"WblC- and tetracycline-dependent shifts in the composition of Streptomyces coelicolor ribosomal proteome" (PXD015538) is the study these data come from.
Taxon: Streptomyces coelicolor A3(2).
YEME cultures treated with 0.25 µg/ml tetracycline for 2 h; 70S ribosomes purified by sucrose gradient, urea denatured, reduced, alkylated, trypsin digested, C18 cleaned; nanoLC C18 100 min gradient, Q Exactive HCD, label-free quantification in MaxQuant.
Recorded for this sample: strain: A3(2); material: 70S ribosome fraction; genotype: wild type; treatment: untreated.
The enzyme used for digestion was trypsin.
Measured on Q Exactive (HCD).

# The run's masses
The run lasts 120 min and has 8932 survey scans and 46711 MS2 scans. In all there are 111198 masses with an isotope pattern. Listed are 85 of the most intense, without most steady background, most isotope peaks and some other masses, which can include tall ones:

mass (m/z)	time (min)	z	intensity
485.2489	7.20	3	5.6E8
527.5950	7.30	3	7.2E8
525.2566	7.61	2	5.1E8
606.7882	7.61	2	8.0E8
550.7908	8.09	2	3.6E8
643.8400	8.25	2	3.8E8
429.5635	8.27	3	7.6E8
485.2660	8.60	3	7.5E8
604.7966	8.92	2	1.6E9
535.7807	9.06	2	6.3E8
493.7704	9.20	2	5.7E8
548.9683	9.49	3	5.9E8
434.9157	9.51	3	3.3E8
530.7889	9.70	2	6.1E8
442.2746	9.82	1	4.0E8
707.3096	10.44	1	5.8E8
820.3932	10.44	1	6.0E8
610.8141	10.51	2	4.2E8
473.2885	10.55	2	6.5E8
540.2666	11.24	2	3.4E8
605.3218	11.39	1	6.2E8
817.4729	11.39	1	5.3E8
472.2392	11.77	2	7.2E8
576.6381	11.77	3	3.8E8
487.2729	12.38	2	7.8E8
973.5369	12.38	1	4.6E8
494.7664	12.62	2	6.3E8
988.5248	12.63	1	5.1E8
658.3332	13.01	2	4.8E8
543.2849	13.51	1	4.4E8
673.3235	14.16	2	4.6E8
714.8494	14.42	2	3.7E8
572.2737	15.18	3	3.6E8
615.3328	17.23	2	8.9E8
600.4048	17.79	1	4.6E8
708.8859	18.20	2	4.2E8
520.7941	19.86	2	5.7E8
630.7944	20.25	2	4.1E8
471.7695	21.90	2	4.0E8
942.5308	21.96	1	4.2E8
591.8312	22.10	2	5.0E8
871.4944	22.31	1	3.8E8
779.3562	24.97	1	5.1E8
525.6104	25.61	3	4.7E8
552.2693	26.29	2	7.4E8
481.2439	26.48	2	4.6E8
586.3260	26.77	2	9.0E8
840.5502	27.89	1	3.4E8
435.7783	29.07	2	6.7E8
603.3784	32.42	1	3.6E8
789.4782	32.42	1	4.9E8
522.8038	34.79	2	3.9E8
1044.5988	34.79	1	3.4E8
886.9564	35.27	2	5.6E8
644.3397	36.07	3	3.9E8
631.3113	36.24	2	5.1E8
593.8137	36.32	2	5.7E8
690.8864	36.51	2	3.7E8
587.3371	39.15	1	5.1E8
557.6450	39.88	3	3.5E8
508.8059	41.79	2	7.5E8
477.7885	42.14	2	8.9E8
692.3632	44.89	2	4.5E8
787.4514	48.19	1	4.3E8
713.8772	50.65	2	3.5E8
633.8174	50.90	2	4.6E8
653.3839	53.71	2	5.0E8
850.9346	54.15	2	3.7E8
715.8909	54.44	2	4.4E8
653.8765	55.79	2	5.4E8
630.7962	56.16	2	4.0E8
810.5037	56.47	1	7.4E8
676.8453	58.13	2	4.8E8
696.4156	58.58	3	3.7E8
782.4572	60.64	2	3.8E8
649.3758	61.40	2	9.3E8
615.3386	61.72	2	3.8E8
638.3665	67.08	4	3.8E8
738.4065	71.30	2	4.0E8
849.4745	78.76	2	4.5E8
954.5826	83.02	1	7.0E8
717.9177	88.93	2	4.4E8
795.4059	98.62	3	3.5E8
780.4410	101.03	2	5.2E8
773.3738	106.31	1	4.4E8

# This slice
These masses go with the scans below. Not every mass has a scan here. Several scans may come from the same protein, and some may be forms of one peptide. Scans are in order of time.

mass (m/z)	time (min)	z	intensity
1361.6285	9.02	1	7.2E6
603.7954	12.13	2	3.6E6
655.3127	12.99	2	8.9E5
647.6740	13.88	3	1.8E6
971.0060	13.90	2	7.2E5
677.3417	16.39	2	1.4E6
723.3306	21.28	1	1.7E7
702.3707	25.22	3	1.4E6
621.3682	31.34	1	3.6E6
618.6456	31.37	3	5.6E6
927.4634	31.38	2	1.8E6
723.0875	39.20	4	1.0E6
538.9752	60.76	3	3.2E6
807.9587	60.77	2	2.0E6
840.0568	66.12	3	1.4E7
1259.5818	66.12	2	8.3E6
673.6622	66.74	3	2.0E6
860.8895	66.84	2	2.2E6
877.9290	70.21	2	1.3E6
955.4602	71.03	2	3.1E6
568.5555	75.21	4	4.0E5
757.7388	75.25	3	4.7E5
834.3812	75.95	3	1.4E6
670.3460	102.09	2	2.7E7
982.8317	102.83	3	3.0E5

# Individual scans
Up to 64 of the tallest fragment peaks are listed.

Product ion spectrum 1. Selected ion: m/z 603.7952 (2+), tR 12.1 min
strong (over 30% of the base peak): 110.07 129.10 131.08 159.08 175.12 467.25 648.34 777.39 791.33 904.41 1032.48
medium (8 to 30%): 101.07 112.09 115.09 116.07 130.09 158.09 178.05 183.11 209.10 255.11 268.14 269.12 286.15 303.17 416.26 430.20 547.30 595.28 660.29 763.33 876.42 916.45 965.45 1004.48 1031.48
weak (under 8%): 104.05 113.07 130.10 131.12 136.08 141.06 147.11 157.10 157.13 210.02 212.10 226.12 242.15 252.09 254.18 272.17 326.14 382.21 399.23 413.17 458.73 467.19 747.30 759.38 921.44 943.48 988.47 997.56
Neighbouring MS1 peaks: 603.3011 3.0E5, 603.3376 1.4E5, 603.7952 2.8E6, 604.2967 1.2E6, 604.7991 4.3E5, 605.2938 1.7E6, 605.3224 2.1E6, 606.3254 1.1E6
Ranking:
#1 SADRETMLQR: 99%
From: Glutamate binding protein (gluB, O50494)
Peak assignments: 101.07 imm Q | 104.05 imm M | 112.09 imm R-NH3 | 131.08 a2 | 141.06 b2-H2O | 158.09 y1-NH3 | 159.08 b2 | 175.12 y1 | 242.15 int(LQ) | 286.15 y2-NH3 | 303.17 y2 | 399.23 y3-NH3 | 413.17 b4-NH3 | 416.26 y3 | 430.20 b4 | 458.73 y7-NH3++ | 467.25 y7++ | 547.30 y4 | 595.28 prec-NH3++ | 648.34 y5 | 660.29 b6 | 759.38 y6-H2O | 763.33 a7 | 777.39 y6 | 791.33 b7 | 876.42 a8 | 904.41 b8 | 916.45 y7-NH3 | 1004.48 a9 | 1031.48 y8-NH3 | 1032.48 b9

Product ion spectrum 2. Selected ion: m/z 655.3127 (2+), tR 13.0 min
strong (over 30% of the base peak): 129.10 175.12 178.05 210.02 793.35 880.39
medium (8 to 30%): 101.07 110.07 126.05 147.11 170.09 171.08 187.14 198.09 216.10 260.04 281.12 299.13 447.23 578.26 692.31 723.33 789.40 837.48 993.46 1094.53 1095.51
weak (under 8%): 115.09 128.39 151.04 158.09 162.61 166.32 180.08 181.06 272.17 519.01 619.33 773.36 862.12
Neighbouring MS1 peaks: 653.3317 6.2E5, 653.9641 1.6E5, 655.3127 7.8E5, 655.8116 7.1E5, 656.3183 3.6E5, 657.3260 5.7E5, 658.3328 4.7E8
Ranking:
#1 QSTISTNMSGQR: 90%
From: Probable secreted penicillin-binding protein (SCO2897, Q9KZQ6)
Peak assignments: 101.07 a1 | 158.09 y1-NH3 | 175.12 y1 | 198.09 b2-H2O | 216.10 b2 | 299.13 b3-H2O | 447.23 y4 | 578.26 y5 | 692.31 y6 | 793.35 y7 | 880.39 y8 | 993.46 y9 | 1094.53 y10

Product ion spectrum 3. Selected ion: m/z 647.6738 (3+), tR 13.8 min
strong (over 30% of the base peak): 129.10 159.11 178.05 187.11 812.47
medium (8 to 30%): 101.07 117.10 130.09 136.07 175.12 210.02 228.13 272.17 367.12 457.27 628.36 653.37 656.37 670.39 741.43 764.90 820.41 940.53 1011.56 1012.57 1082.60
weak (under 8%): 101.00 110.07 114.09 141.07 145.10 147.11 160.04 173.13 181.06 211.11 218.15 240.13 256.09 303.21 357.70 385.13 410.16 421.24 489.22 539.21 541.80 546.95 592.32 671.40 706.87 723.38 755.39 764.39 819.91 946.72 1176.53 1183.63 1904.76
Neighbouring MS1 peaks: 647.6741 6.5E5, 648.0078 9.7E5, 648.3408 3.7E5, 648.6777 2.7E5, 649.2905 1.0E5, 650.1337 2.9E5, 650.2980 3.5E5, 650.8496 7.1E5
Ranking:
#1 SVVQN[Deamidated]GTATAAQAAGRPAAAK: 90%
From: Probable secreted penicillin-binding protein (SCO2897, Q9KZQ6)
Peak assignments: 101.07 imm Q | 129.10 y1-H2O | 130.09 y1-NH3 | 145.10 y3++ | 147.11 y1 | 159.11 a2 | 187.11 b2 | 218.15 y2 | 228.13 int(VQ) | 240.13 int(PAA) | 457.27 y5 | 541.80 y12++ | 592.32 y13++ | 653.37 y7-NH3 | 670.39 y7 | 706.87 y16++ | 741.43 y8 | 755.39 y17-H2O++ | 764.39 y17++ | 812.47 y9 | 819.91 y18-NH3++ | 820.41 y18-NH3++ isotope | 940.53 y10 | 1011.56 y11 | 1082.60 y12 | 1183.63 y13

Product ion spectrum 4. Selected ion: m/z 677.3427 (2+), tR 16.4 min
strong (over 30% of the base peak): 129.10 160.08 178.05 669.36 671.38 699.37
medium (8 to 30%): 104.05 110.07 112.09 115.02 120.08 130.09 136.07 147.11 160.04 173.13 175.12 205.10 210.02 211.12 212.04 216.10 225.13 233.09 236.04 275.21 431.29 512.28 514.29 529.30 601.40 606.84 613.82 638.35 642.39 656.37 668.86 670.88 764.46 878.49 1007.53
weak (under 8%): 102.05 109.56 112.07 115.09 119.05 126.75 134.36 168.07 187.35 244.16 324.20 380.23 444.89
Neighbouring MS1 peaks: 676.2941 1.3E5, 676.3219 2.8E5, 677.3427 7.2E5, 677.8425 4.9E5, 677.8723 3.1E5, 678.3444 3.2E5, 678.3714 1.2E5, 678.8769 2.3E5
Ranking:
#1 MTNENYGIGVKK: 99%
From: Glutamate binding protein (gluB, O50494)
Peak assignments: 102.05 imm E | 104.05 imm M | 129.10 y1-H2O | 130.09 y1-NH3 | 136.07 imm Y | 147.11 y1 | 205.10 a2 | 233.09 b2 | 275.21 y2 | 431.29 y4 | 601.40 y6 | 764.46 y7 | 1007.53 y9

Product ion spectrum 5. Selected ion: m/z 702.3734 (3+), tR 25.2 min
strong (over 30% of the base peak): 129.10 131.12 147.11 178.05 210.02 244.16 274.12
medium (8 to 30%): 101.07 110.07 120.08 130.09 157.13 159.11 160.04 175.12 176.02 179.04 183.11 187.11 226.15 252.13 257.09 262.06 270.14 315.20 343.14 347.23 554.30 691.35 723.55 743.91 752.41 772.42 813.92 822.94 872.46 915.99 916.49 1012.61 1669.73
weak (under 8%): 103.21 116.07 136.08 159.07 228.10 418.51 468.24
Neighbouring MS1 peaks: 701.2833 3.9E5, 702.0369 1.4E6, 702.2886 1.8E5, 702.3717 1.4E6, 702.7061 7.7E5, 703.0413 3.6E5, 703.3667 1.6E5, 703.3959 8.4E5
Ranking:
#1 LC[Carbamidomethyl]SVTGSTSAQNVKDKLAPK at M+1: 90%
From: Glutamate binding protein (gluB, O50494)
Peak assignments: 101.07 imm Q | 129.10 y1-H2O | 130.09 y1-NH3 | 147.11 y1 | 226.15 y2-H2O | 244.16 y2 | 274.12 b2 | 315.20 y3 | 343.14 b3-H2O | 743.91 y14++ | 772.42 y15++ | 822.94 y16++ | 915.99 y18++ | 916.49 y18++ isotope | 1012.61 y9

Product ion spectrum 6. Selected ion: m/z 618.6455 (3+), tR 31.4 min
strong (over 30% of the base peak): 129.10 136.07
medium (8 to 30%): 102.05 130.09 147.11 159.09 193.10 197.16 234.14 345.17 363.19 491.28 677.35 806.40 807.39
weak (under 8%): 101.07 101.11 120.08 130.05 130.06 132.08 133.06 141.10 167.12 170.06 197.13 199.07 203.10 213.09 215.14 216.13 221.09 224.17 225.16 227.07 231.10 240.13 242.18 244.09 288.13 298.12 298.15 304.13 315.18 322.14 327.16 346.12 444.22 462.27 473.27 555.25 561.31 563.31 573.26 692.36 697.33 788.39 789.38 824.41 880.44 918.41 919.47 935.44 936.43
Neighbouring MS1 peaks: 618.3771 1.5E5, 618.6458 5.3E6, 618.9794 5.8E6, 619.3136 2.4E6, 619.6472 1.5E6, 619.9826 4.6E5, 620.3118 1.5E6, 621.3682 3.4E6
Ranking:
#1 KLGYTEDQIEWKESK: 99%
From: Glutamate binding protein (gluB, O50494)
Peak assignments: 101.07 imm Q | 101.11 a1 | 102.05 imm E | 129.10 y1-H2O | 130.09 y1-NH3 | 136.07 imm Y | 141.10 b3-H2O++ | 147.11 y1 | 159.09 imm W | 193.10 int(GY-CO) | 203.10 int(TE-CO) | 213.09 int(TE-H2O) | 216.13 y2-H2O | 221.09 int(GY) | 224.17 b2-H2O | 225.16 b2-NH3 | 231.10 int(TE) | 234.14 y2 | 242.18 b2 | 244.09 int(DQ) | 304.13 int(GYT-H2O) | 315.18 int(WK) | 322.14 int(GYT) | 345.17 y3-H2O | 346.12 int(TED) | 363.19 y3 | 444.22 int(EWK) | 462.27 b4 | 473.27 y4-H2O | 491.28 y4 | 563.31 b5 | 573.26 y9-NH3++ | 677.35 y5 | 692.36 b6 | 788.39 y6-H2O | 789.38 b7-H2O | 806.40 y6 | 807.39 b7 | 918.41 b8-NH3 | 919.47 y7 | 935.44 b8

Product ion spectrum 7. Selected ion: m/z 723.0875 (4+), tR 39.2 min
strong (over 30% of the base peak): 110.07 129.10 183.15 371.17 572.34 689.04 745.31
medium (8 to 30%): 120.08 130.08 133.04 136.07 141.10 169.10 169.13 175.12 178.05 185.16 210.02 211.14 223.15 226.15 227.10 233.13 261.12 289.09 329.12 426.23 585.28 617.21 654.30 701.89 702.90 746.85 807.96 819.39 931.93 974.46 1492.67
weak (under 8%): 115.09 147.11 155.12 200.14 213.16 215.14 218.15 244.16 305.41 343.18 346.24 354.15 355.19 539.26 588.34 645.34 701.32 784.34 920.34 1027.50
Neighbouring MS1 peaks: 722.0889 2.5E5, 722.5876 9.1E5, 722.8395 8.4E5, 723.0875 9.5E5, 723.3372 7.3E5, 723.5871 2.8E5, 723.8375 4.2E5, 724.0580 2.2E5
Ranking:
#1 KPAC[Carbamidomethyl]GAC[Carbamidomethyl]PIAPLC[Carbamidomethyl]PAYGEGETDPEKAK at M+2: 90%
From: Endonuclease III (nth, Q9XA44)
Peak assignments: 129.10 y1-H2O | 130.08 y1-NH3 | 133.04 imm C(cam) | 136.07 imm Y | 147.11 y1 | 200.14 y2-H2O | 218.15 y2 | 226.15 b2 | 346.24 y3 | 572.34 y5 | 585.28 b6 | 745.31 b7

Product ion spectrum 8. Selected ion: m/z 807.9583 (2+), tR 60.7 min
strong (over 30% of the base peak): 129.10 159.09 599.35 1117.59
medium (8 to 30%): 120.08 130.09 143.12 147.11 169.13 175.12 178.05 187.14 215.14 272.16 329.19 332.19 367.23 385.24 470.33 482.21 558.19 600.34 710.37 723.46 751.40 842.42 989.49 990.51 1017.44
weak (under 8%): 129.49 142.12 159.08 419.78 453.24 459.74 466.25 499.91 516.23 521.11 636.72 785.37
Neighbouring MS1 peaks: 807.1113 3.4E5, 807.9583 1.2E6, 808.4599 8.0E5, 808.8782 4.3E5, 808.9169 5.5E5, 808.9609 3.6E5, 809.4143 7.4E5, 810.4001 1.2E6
Ranking:
#1 ITIGIKFDQPGLGQK: 99%
From: Glutamate binding protein (gluB, O50494)
Peak assignments: 120.08 imm F | 129.10 y1-H2O | 130.09 y1-NH3 | 147.11 y1 | 187.14 a2 | 215.14 b2 | 272.16 int(TIG) | 332.19 y3 | 367.23 b4-H2O | 385.24 b4 | 453.24 int(PGLGQ) | 599.35 y6 | 710.37 y7-NH3 | 751.40 y14++ | 842.42 y8 | 989.49 y9 | 1117.59 y10

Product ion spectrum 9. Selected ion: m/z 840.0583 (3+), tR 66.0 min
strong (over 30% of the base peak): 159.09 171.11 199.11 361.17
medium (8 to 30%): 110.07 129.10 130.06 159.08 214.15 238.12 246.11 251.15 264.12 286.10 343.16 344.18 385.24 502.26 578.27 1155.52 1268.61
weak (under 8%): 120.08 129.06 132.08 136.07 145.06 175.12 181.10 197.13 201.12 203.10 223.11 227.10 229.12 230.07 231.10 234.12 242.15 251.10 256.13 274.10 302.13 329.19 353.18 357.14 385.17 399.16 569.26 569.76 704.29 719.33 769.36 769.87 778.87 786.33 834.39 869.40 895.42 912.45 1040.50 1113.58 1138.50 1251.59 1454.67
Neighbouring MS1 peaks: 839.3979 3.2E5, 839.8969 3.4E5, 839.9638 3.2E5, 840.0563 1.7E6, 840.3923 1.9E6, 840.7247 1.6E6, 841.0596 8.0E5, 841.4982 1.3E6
Ranking:
#1 QIQADRAEQDLWTEATDSVPTGS: 90%
From: Membrane protein (SCO3862, Q9XA02)
Peak assignments: 145.06 y2-H2O | 159.08 int(TG) | 159.09 imm W | 171.11 int(PT-CO) | 181.10 int(PT-H2O) | 197.13 int(VP) | 199.11 int(PT) | 201.12 int(DL-CO) | 203.10 int(TE-CO) | 214.15 a2 | 229.12 int(DL) | 231.10 int(TE) | 238.12 int(PTG-H2O) | 242.15 b2 | 246.11 y3-H2O | 256.13 int(PTG) | 264.12 y3 | 302.13 int(TEA) | 343.16 y4-H2O | 353.18 b3-NH3 | 361.17 y4 | 569.26 b10-H2O++ | 569.76 b10-NH3++ | 578.27 b10++ | 719.33 b12-NH3++ | 769.36 b13-H2O++ | 769.87 b13-NH3++ | 869.40 b15-H2O++ | 895.42 b8-NH3 | 912.45 b8 | 1040.50 b9 | 1138.50 b10-NH3 | 1155.52 b10 | 1251.59 b11-NH3 | 1268.61 b11

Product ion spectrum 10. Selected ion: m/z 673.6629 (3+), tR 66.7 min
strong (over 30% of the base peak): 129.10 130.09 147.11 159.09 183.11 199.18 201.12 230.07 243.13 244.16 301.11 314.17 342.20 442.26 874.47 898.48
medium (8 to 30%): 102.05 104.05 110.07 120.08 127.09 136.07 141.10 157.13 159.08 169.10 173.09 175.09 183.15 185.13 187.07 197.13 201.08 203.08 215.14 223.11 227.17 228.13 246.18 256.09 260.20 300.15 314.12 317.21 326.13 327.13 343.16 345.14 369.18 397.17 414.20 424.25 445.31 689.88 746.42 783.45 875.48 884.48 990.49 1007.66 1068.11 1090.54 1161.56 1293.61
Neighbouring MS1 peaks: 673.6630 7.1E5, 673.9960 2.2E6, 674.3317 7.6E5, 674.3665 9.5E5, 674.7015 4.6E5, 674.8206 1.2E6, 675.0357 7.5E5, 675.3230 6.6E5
Ranking:
#1 INDALEAMATDGAWDKAVK: 99%
From: Glutamate binding protein (gluB, O50494)
Peak assignments: 102.05 imm E | 104.05 imm M | 129.10 y1-H2O | 130.09 y1-NH3 | 147.11 y1 | 159.09 imm W | 228.13 b2 | 246.18 y2 | 300.15 int(DAL) | 301.11 int(NDA) | 314.17 int(ALE) | 317.21 y3 | 326.13 b3-NH3 | 343.16 b3 | 397.17 b4-NH3 | 414.20 b4 | 445.31 y4 | 746.42 y6 | 874.47 y8 | 1090.54 y10 | 1161.56 y11

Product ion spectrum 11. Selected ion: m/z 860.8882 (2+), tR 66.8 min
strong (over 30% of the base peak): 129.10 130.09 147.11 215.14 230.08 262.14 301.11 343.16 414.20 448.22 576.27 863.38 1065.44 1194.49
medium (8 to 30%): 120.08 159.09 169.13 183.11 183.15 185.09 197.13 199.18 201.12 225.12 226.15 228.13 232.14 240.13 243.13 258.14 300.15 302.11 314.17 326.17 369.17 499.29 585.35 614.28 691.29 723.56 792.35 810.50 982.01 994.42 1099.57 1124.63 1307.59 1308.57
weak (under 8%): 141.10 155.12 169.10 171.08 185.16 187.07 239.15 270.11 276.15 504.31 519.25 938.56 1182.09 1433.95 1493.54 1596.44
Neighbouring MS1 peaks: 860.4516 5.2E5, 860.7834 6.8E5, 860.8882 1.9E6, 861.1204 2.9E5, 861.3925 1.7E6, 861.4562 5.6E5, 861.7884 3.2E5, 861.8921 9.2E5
Compared with scan 10, the neutral mass is about 298.21 Da lighter. The peaks in common include scan 10's b2, b3, b4 and y1. Shifted by that mass: scan 10's y6 to 448.22 (y3 here), y8 to 576.27 (y5 here), y10 to 792.35 (y7 here), y11 to 863.38 (y8 here).
Ranking:
#1 INDALEAMATDGAWDK: 99%
From: Glutamate binding protein (gluB, O50494)
Peak assignments: 129.10 y1-H2O | 130.09 y1-NH3 | 147.11 y1 | 159.09 imm W | 228.13 b2 | 262.14 y2 | 300.15 int(DAL) | 301.11 int(NDA) | 314.17 int(ALE) | 343.16 b3 | 414.20 b4 | 448.22 y3 | 519.25 y4 | 576.27 y5 | 691.29 y6 | 792.35 y7 | 863.38 y8 | 994.42 y9 | 1065.44 y10 | 1194.49 y11 | 1307.59 y12

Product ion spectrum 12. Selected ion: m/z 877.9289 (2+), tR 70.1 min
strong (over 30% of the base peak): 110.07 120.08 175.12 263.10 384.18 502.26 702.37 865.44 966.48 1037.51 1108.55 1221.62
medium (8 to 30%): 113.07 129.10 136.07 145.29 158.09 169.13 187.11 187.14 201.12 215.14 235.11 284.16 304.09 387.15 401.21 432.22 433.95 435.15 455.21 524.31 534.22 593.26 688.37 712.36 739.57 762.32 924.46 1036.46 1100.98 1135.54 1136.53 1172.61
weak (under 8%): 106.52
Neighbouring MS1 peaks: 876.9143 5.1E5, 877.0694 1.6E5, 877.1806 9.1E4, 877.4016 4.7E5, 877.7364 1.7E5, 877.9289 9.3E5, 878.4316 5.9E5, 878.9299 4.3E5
Ranking:
#1 GDVDFIAATYSITPER: 99%
From: Glutamate binding protein (gluB, O50494)
Peak assignments: 120.08 imm F | 136.07 imm Y | 158.09 y1-NH3 | 175.12 y1 | 187.14 int(IT-CO) | 201.12 int(SI) | 215.14 int(IT) | 235.11 int(DF-CO) | 263.10 int(DF) | 384.18 y3-NH3 | 387.15 b4 | 401.21 y3 | 502.26 y4 | 534.22 b5 | 702.37 y6 | 865.44 y7 | 966.48 y8 | 1037.51 y9 | 1108.55 y10

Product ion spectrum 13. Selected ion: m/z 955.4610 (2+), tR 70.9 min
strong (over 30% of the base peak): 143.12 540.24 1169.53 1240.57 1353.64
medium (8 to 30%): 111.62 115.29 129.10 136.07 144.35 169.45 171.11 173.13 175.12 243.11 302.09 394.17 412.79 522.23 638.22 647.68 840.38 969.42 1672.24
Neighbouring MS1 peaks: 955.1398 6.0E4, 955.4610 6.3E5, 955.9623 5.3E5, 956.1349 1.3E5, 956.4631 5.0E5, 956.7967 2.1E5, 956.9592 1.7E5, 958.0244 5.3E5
Ranking:
#1 GLGSNQIASLEREFGSTGS: 90%
From: Integration host factor (sihF, Q9KXR9)
Peak assignments: 143.12 a2 | 171.11 b2 | 243.11 int(NQ) | 540.24 b6-NH3 | 840.38 y8 | 969.42 y9 | 1169.53 y11 | 1240.57 y12 | 1353.64 y13

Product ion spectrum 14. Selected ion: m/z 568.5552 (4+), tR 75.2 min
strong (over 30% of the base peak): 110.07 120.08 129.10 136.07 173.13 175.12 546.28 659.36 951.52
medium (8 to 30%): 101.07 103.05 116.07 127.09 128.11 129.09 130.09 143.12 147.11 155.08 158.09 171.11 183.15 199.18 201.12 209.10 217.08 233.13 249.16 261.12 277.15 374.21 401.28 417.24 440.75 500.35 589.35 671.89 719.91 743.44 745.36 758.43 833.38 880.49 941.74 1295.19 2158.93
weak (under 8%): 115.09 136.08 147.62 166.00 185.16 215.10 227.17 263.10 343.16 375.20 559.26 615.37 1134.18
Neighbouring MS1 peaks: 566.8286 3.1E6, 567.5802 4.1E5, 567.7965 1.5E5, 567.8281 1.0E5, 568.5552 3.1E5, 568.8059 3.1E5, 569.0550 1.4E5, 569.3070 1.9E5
Ranking:
#1 SEKVDFAGPYLLAHQDVLIR: 99%
From: Glutamate binding protein (gluB, O50494)
Peak assignments: 101.07 imm Q | 110.07 imm H | 120.08 imm F | 127.09 int(GP-CO) | 136.07 imm Y | 155.08 int(GP) | 158.09 y1-NH3 | 175.12 y1 | 199.18 int(LL-CO) | 209.10 int(AH) | 215.10 int(VD) | 217.08 b2 | 227.17 int(LL) | 233.13 int(PY-CO) | 249.16 int(YL-CO) | 261.12 int(PY) | 263.10 int(DF) | 277.15 int(YL) | 343.16 int(QDV) | 374.21 int(PYL) | 401.28 y3 | 440.75 y7++ | 500.35 y4 | 559.26 b5 | 589.35 y10++ | 615.37 y5 | 743.44 y6 | 880.49 y7 | 951.52 y8

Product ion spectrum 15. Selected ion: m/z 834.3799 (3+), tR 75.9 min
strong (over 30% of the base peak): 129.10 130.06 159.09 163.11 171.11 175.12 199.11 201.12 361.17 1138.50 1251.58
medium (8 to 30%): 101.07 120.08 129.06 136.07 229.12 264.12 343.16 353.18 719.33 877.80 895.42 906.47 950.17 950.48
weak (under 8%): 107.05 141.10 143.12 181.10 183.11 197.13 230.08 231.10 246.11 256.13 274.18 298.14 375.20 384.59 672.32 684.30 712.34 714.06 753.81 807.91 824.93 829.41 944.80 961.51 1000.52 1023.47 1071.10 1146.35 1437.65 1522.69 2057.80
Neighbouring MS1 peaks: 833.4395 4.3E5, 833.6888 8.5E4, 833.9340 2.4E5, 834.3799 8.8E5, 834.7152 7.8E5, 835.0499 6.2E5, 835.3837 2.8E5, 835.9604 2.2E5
Against scan 9, this peptide measures about 17.04 Da lighter. Recurring here: that scan's y3 and y4. Shifted by that mass: scan 9's b8 to 895.42, b9 to 1023.47, b10 to 1138.50, b11 to 1251.58.
Ranking:
#1 [Gln->pyro-Glu]-QIQADRAEQDLWTEATDSVPTGS: 90%
From: Membrane protein (SCO3862, Q9XA02)
Peak assignments: 101.07 imm Q | 159.09 imm W | 197.13 a2 | 246.11 y3-H2O | 256.13 int(PTG) | 264.12 y3 | 343.16 y4-H2O | 353.18 b3 | 361.17 y4 | 719.33 b12++ | 895.42 b8 | 1023.47 b9 | 1138.50 b10 | 1251.58 b11 | 1437.65 b12

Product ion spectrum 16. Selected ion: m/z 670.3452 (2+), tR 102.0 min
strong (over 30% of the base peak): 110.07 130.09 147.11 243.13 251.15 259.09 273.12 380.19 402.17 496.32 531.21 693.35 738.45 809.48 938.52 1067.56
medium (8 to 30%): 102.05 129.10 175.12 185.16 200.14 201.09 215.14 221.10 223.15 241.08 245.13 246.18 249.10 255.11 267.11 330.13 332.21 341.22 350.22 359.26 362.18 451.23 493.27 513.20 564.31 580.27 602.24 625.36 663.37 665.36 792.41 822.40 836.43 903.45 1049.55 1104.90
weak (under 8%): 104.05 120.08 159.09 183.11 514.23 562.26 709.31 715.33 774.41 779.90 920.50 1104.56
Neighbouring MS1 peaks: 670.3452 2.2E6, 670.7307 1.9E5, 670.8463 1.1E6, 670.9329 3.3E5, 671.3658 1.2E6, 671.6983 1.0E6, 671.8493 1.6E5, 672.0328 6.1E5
Ranking:
#1 QSGSTITQQYVK: 45%
From: Probable secreted penicillin-binding protein (SCO2897, Q9KZQ6), if the peptide is right
Peak assignments: 129.10 y1-H2O | 130.09 y1-NH3 | 147.11 y1 | 246.18 y2 | 665.36 y5 | 1049.55 y9-H2O | 1067.56 y9

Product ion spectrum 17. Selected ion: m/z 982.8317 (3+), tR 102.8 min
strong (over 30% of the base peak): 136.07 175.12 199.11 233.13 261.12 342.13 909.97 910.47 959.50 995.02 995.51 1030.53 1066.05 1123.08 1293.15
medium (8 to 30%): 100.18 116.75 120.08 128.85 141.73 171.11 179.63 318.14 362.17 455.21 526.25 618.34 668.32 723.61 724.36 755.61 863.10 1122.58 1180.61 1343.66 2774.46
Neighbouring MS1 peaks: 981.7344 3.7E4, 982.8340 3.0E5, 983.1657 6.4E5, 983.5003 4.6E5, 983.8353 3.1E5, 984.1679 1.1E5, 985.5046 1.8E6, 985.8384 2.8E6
Ranking:
#1 YPTPEDLAAAVPEEVEEILRPTGFFR: 90%
From: Endonuclease III (nth, Q9XA44)
Peak assignments: 120.08 imm F | 136.07 imm Y | 171.11 int(AV) | 175.12 y1 | 199.11 int(PT) | 233.13 a2 | 261.12 b2 | 342.13 int(PED) | 362.17 b3 | 455.21 int(PEDL) | 526.25 int(PEDLA) | 618.34 y10++ | 724.36 y6 | 909.97 y15++ | 910.47 y15++ isotope | 959.50 y16++ | 995.02 y17++ | 1030.53 y18++ | 1066.05 y19++ | 1122.58 y20++ | 1293.15 y23++ | 1343.66 y24++

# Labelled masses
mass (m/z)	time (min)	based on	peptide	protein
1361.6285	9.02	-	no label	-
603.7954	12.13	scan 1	SADRETMLQR	gluB
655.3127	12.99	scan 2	QSTISTNMSGQR	Probable secreted penicillin-binding protein (Q9KZQ6)
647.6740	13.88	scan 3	SVVQN[Deamidated]GTATAAQAAGRPAAAK	Probable secreted penicillin-binding protein (Q9KZQ6)
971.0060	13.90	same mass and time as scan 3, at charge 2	SVVQN[Deamidated]GTATAAQAAGRPAAAK	Probable secreted penicillin-binding protein (Q9KZQ6)
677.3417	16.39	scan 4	MTNENYGIGVKK	gluB
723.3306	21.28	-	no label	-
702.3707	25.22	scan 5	LC[Carbamidomethyl]SVTGSTSAQNVKDKLAPK at M+1	gluB
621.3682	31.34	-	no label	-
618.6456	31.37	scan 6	KLGYTEDQIEWKESK	gluB
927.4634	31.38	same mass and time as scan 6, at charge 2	KLGYTEDQIEWKESK	gluB
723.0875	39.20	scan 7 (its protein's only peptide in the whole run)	KPAC[Carbamidomethyl]GAC[Carbamidomethyl]PIAPLC[Carbamidomethyl]PAYGEGETDPEKAK at M+2	nth (rests on one peptide)
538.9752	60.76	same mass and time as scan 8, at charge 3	ITIGIKFDQPGLGQK	gluB
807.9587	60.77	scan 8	ITIGIKFDQPGLGQK	gluB
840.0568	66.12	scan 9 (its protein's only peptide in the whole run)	QIQADRAEQDLWTEATDSVPTGS	Membrane protein (Q9XA02) (rests on one peptide)
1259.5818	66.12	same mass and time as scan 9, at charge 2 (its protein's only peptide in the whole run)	QIQADRAEQDLWTEATDSVPTGS	Membrane protein (Q9XA02) (rests on one peptide)
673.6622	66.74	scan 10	INDALEAMATDGAWDKAVK	gluB
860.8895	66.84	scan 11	INDALEAMATDGAWDK	gluB
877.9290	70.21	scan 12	GDVDFIAATYSITPER	gluB
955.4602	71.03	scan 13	GLGSNQIASLEREFGSTGS	sihF
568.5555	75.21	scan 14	SEKVDFAGPYLLAHQDVLIR	gluB
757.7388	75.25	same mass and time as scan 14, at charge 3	SEKVDFAGPYLLAHQDVLIR	gluB
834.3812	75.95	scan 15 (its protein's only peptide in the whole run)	[Gln->pyro-Glu]-QIQADRAEQDLWTEATDSVPTGS	Membrane protein (Q9XA02) (rests on one peptide)
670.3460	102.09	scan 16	QSGSTITQQYVK (only a guess)	Probable secreted penicillin-binding protein (Q9KZQ6), if the peptide is right
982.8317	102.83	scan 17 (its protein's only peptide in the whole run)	YPTPEDLAAAVPEEVEEILRPTGFFR	nth (rests on one peptide)

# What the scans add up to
- Scans 1, 4, 5, 6, 8, 10, 11, 12 and 14: 9 peptides of Glutamate binding protein (gluB, O50494). These scans cover residues 40-54, 73-133, 150-169, 220-231 and 239-257 of its 278 residues.
- Scans 2 and 3: 2 peptides of Probable secreted penicillin-binding protein (SCO2897, Q9KZQ6). These scans cover residues 241-252 and 529-549 of its 756 residues. Scan 16 may belong here too.
- Scans 7 and 17: 2 peptides of Endonuclease III (nth, Q9XA44). These scans cover residues 56-81 and 189-215 of its 250 residues.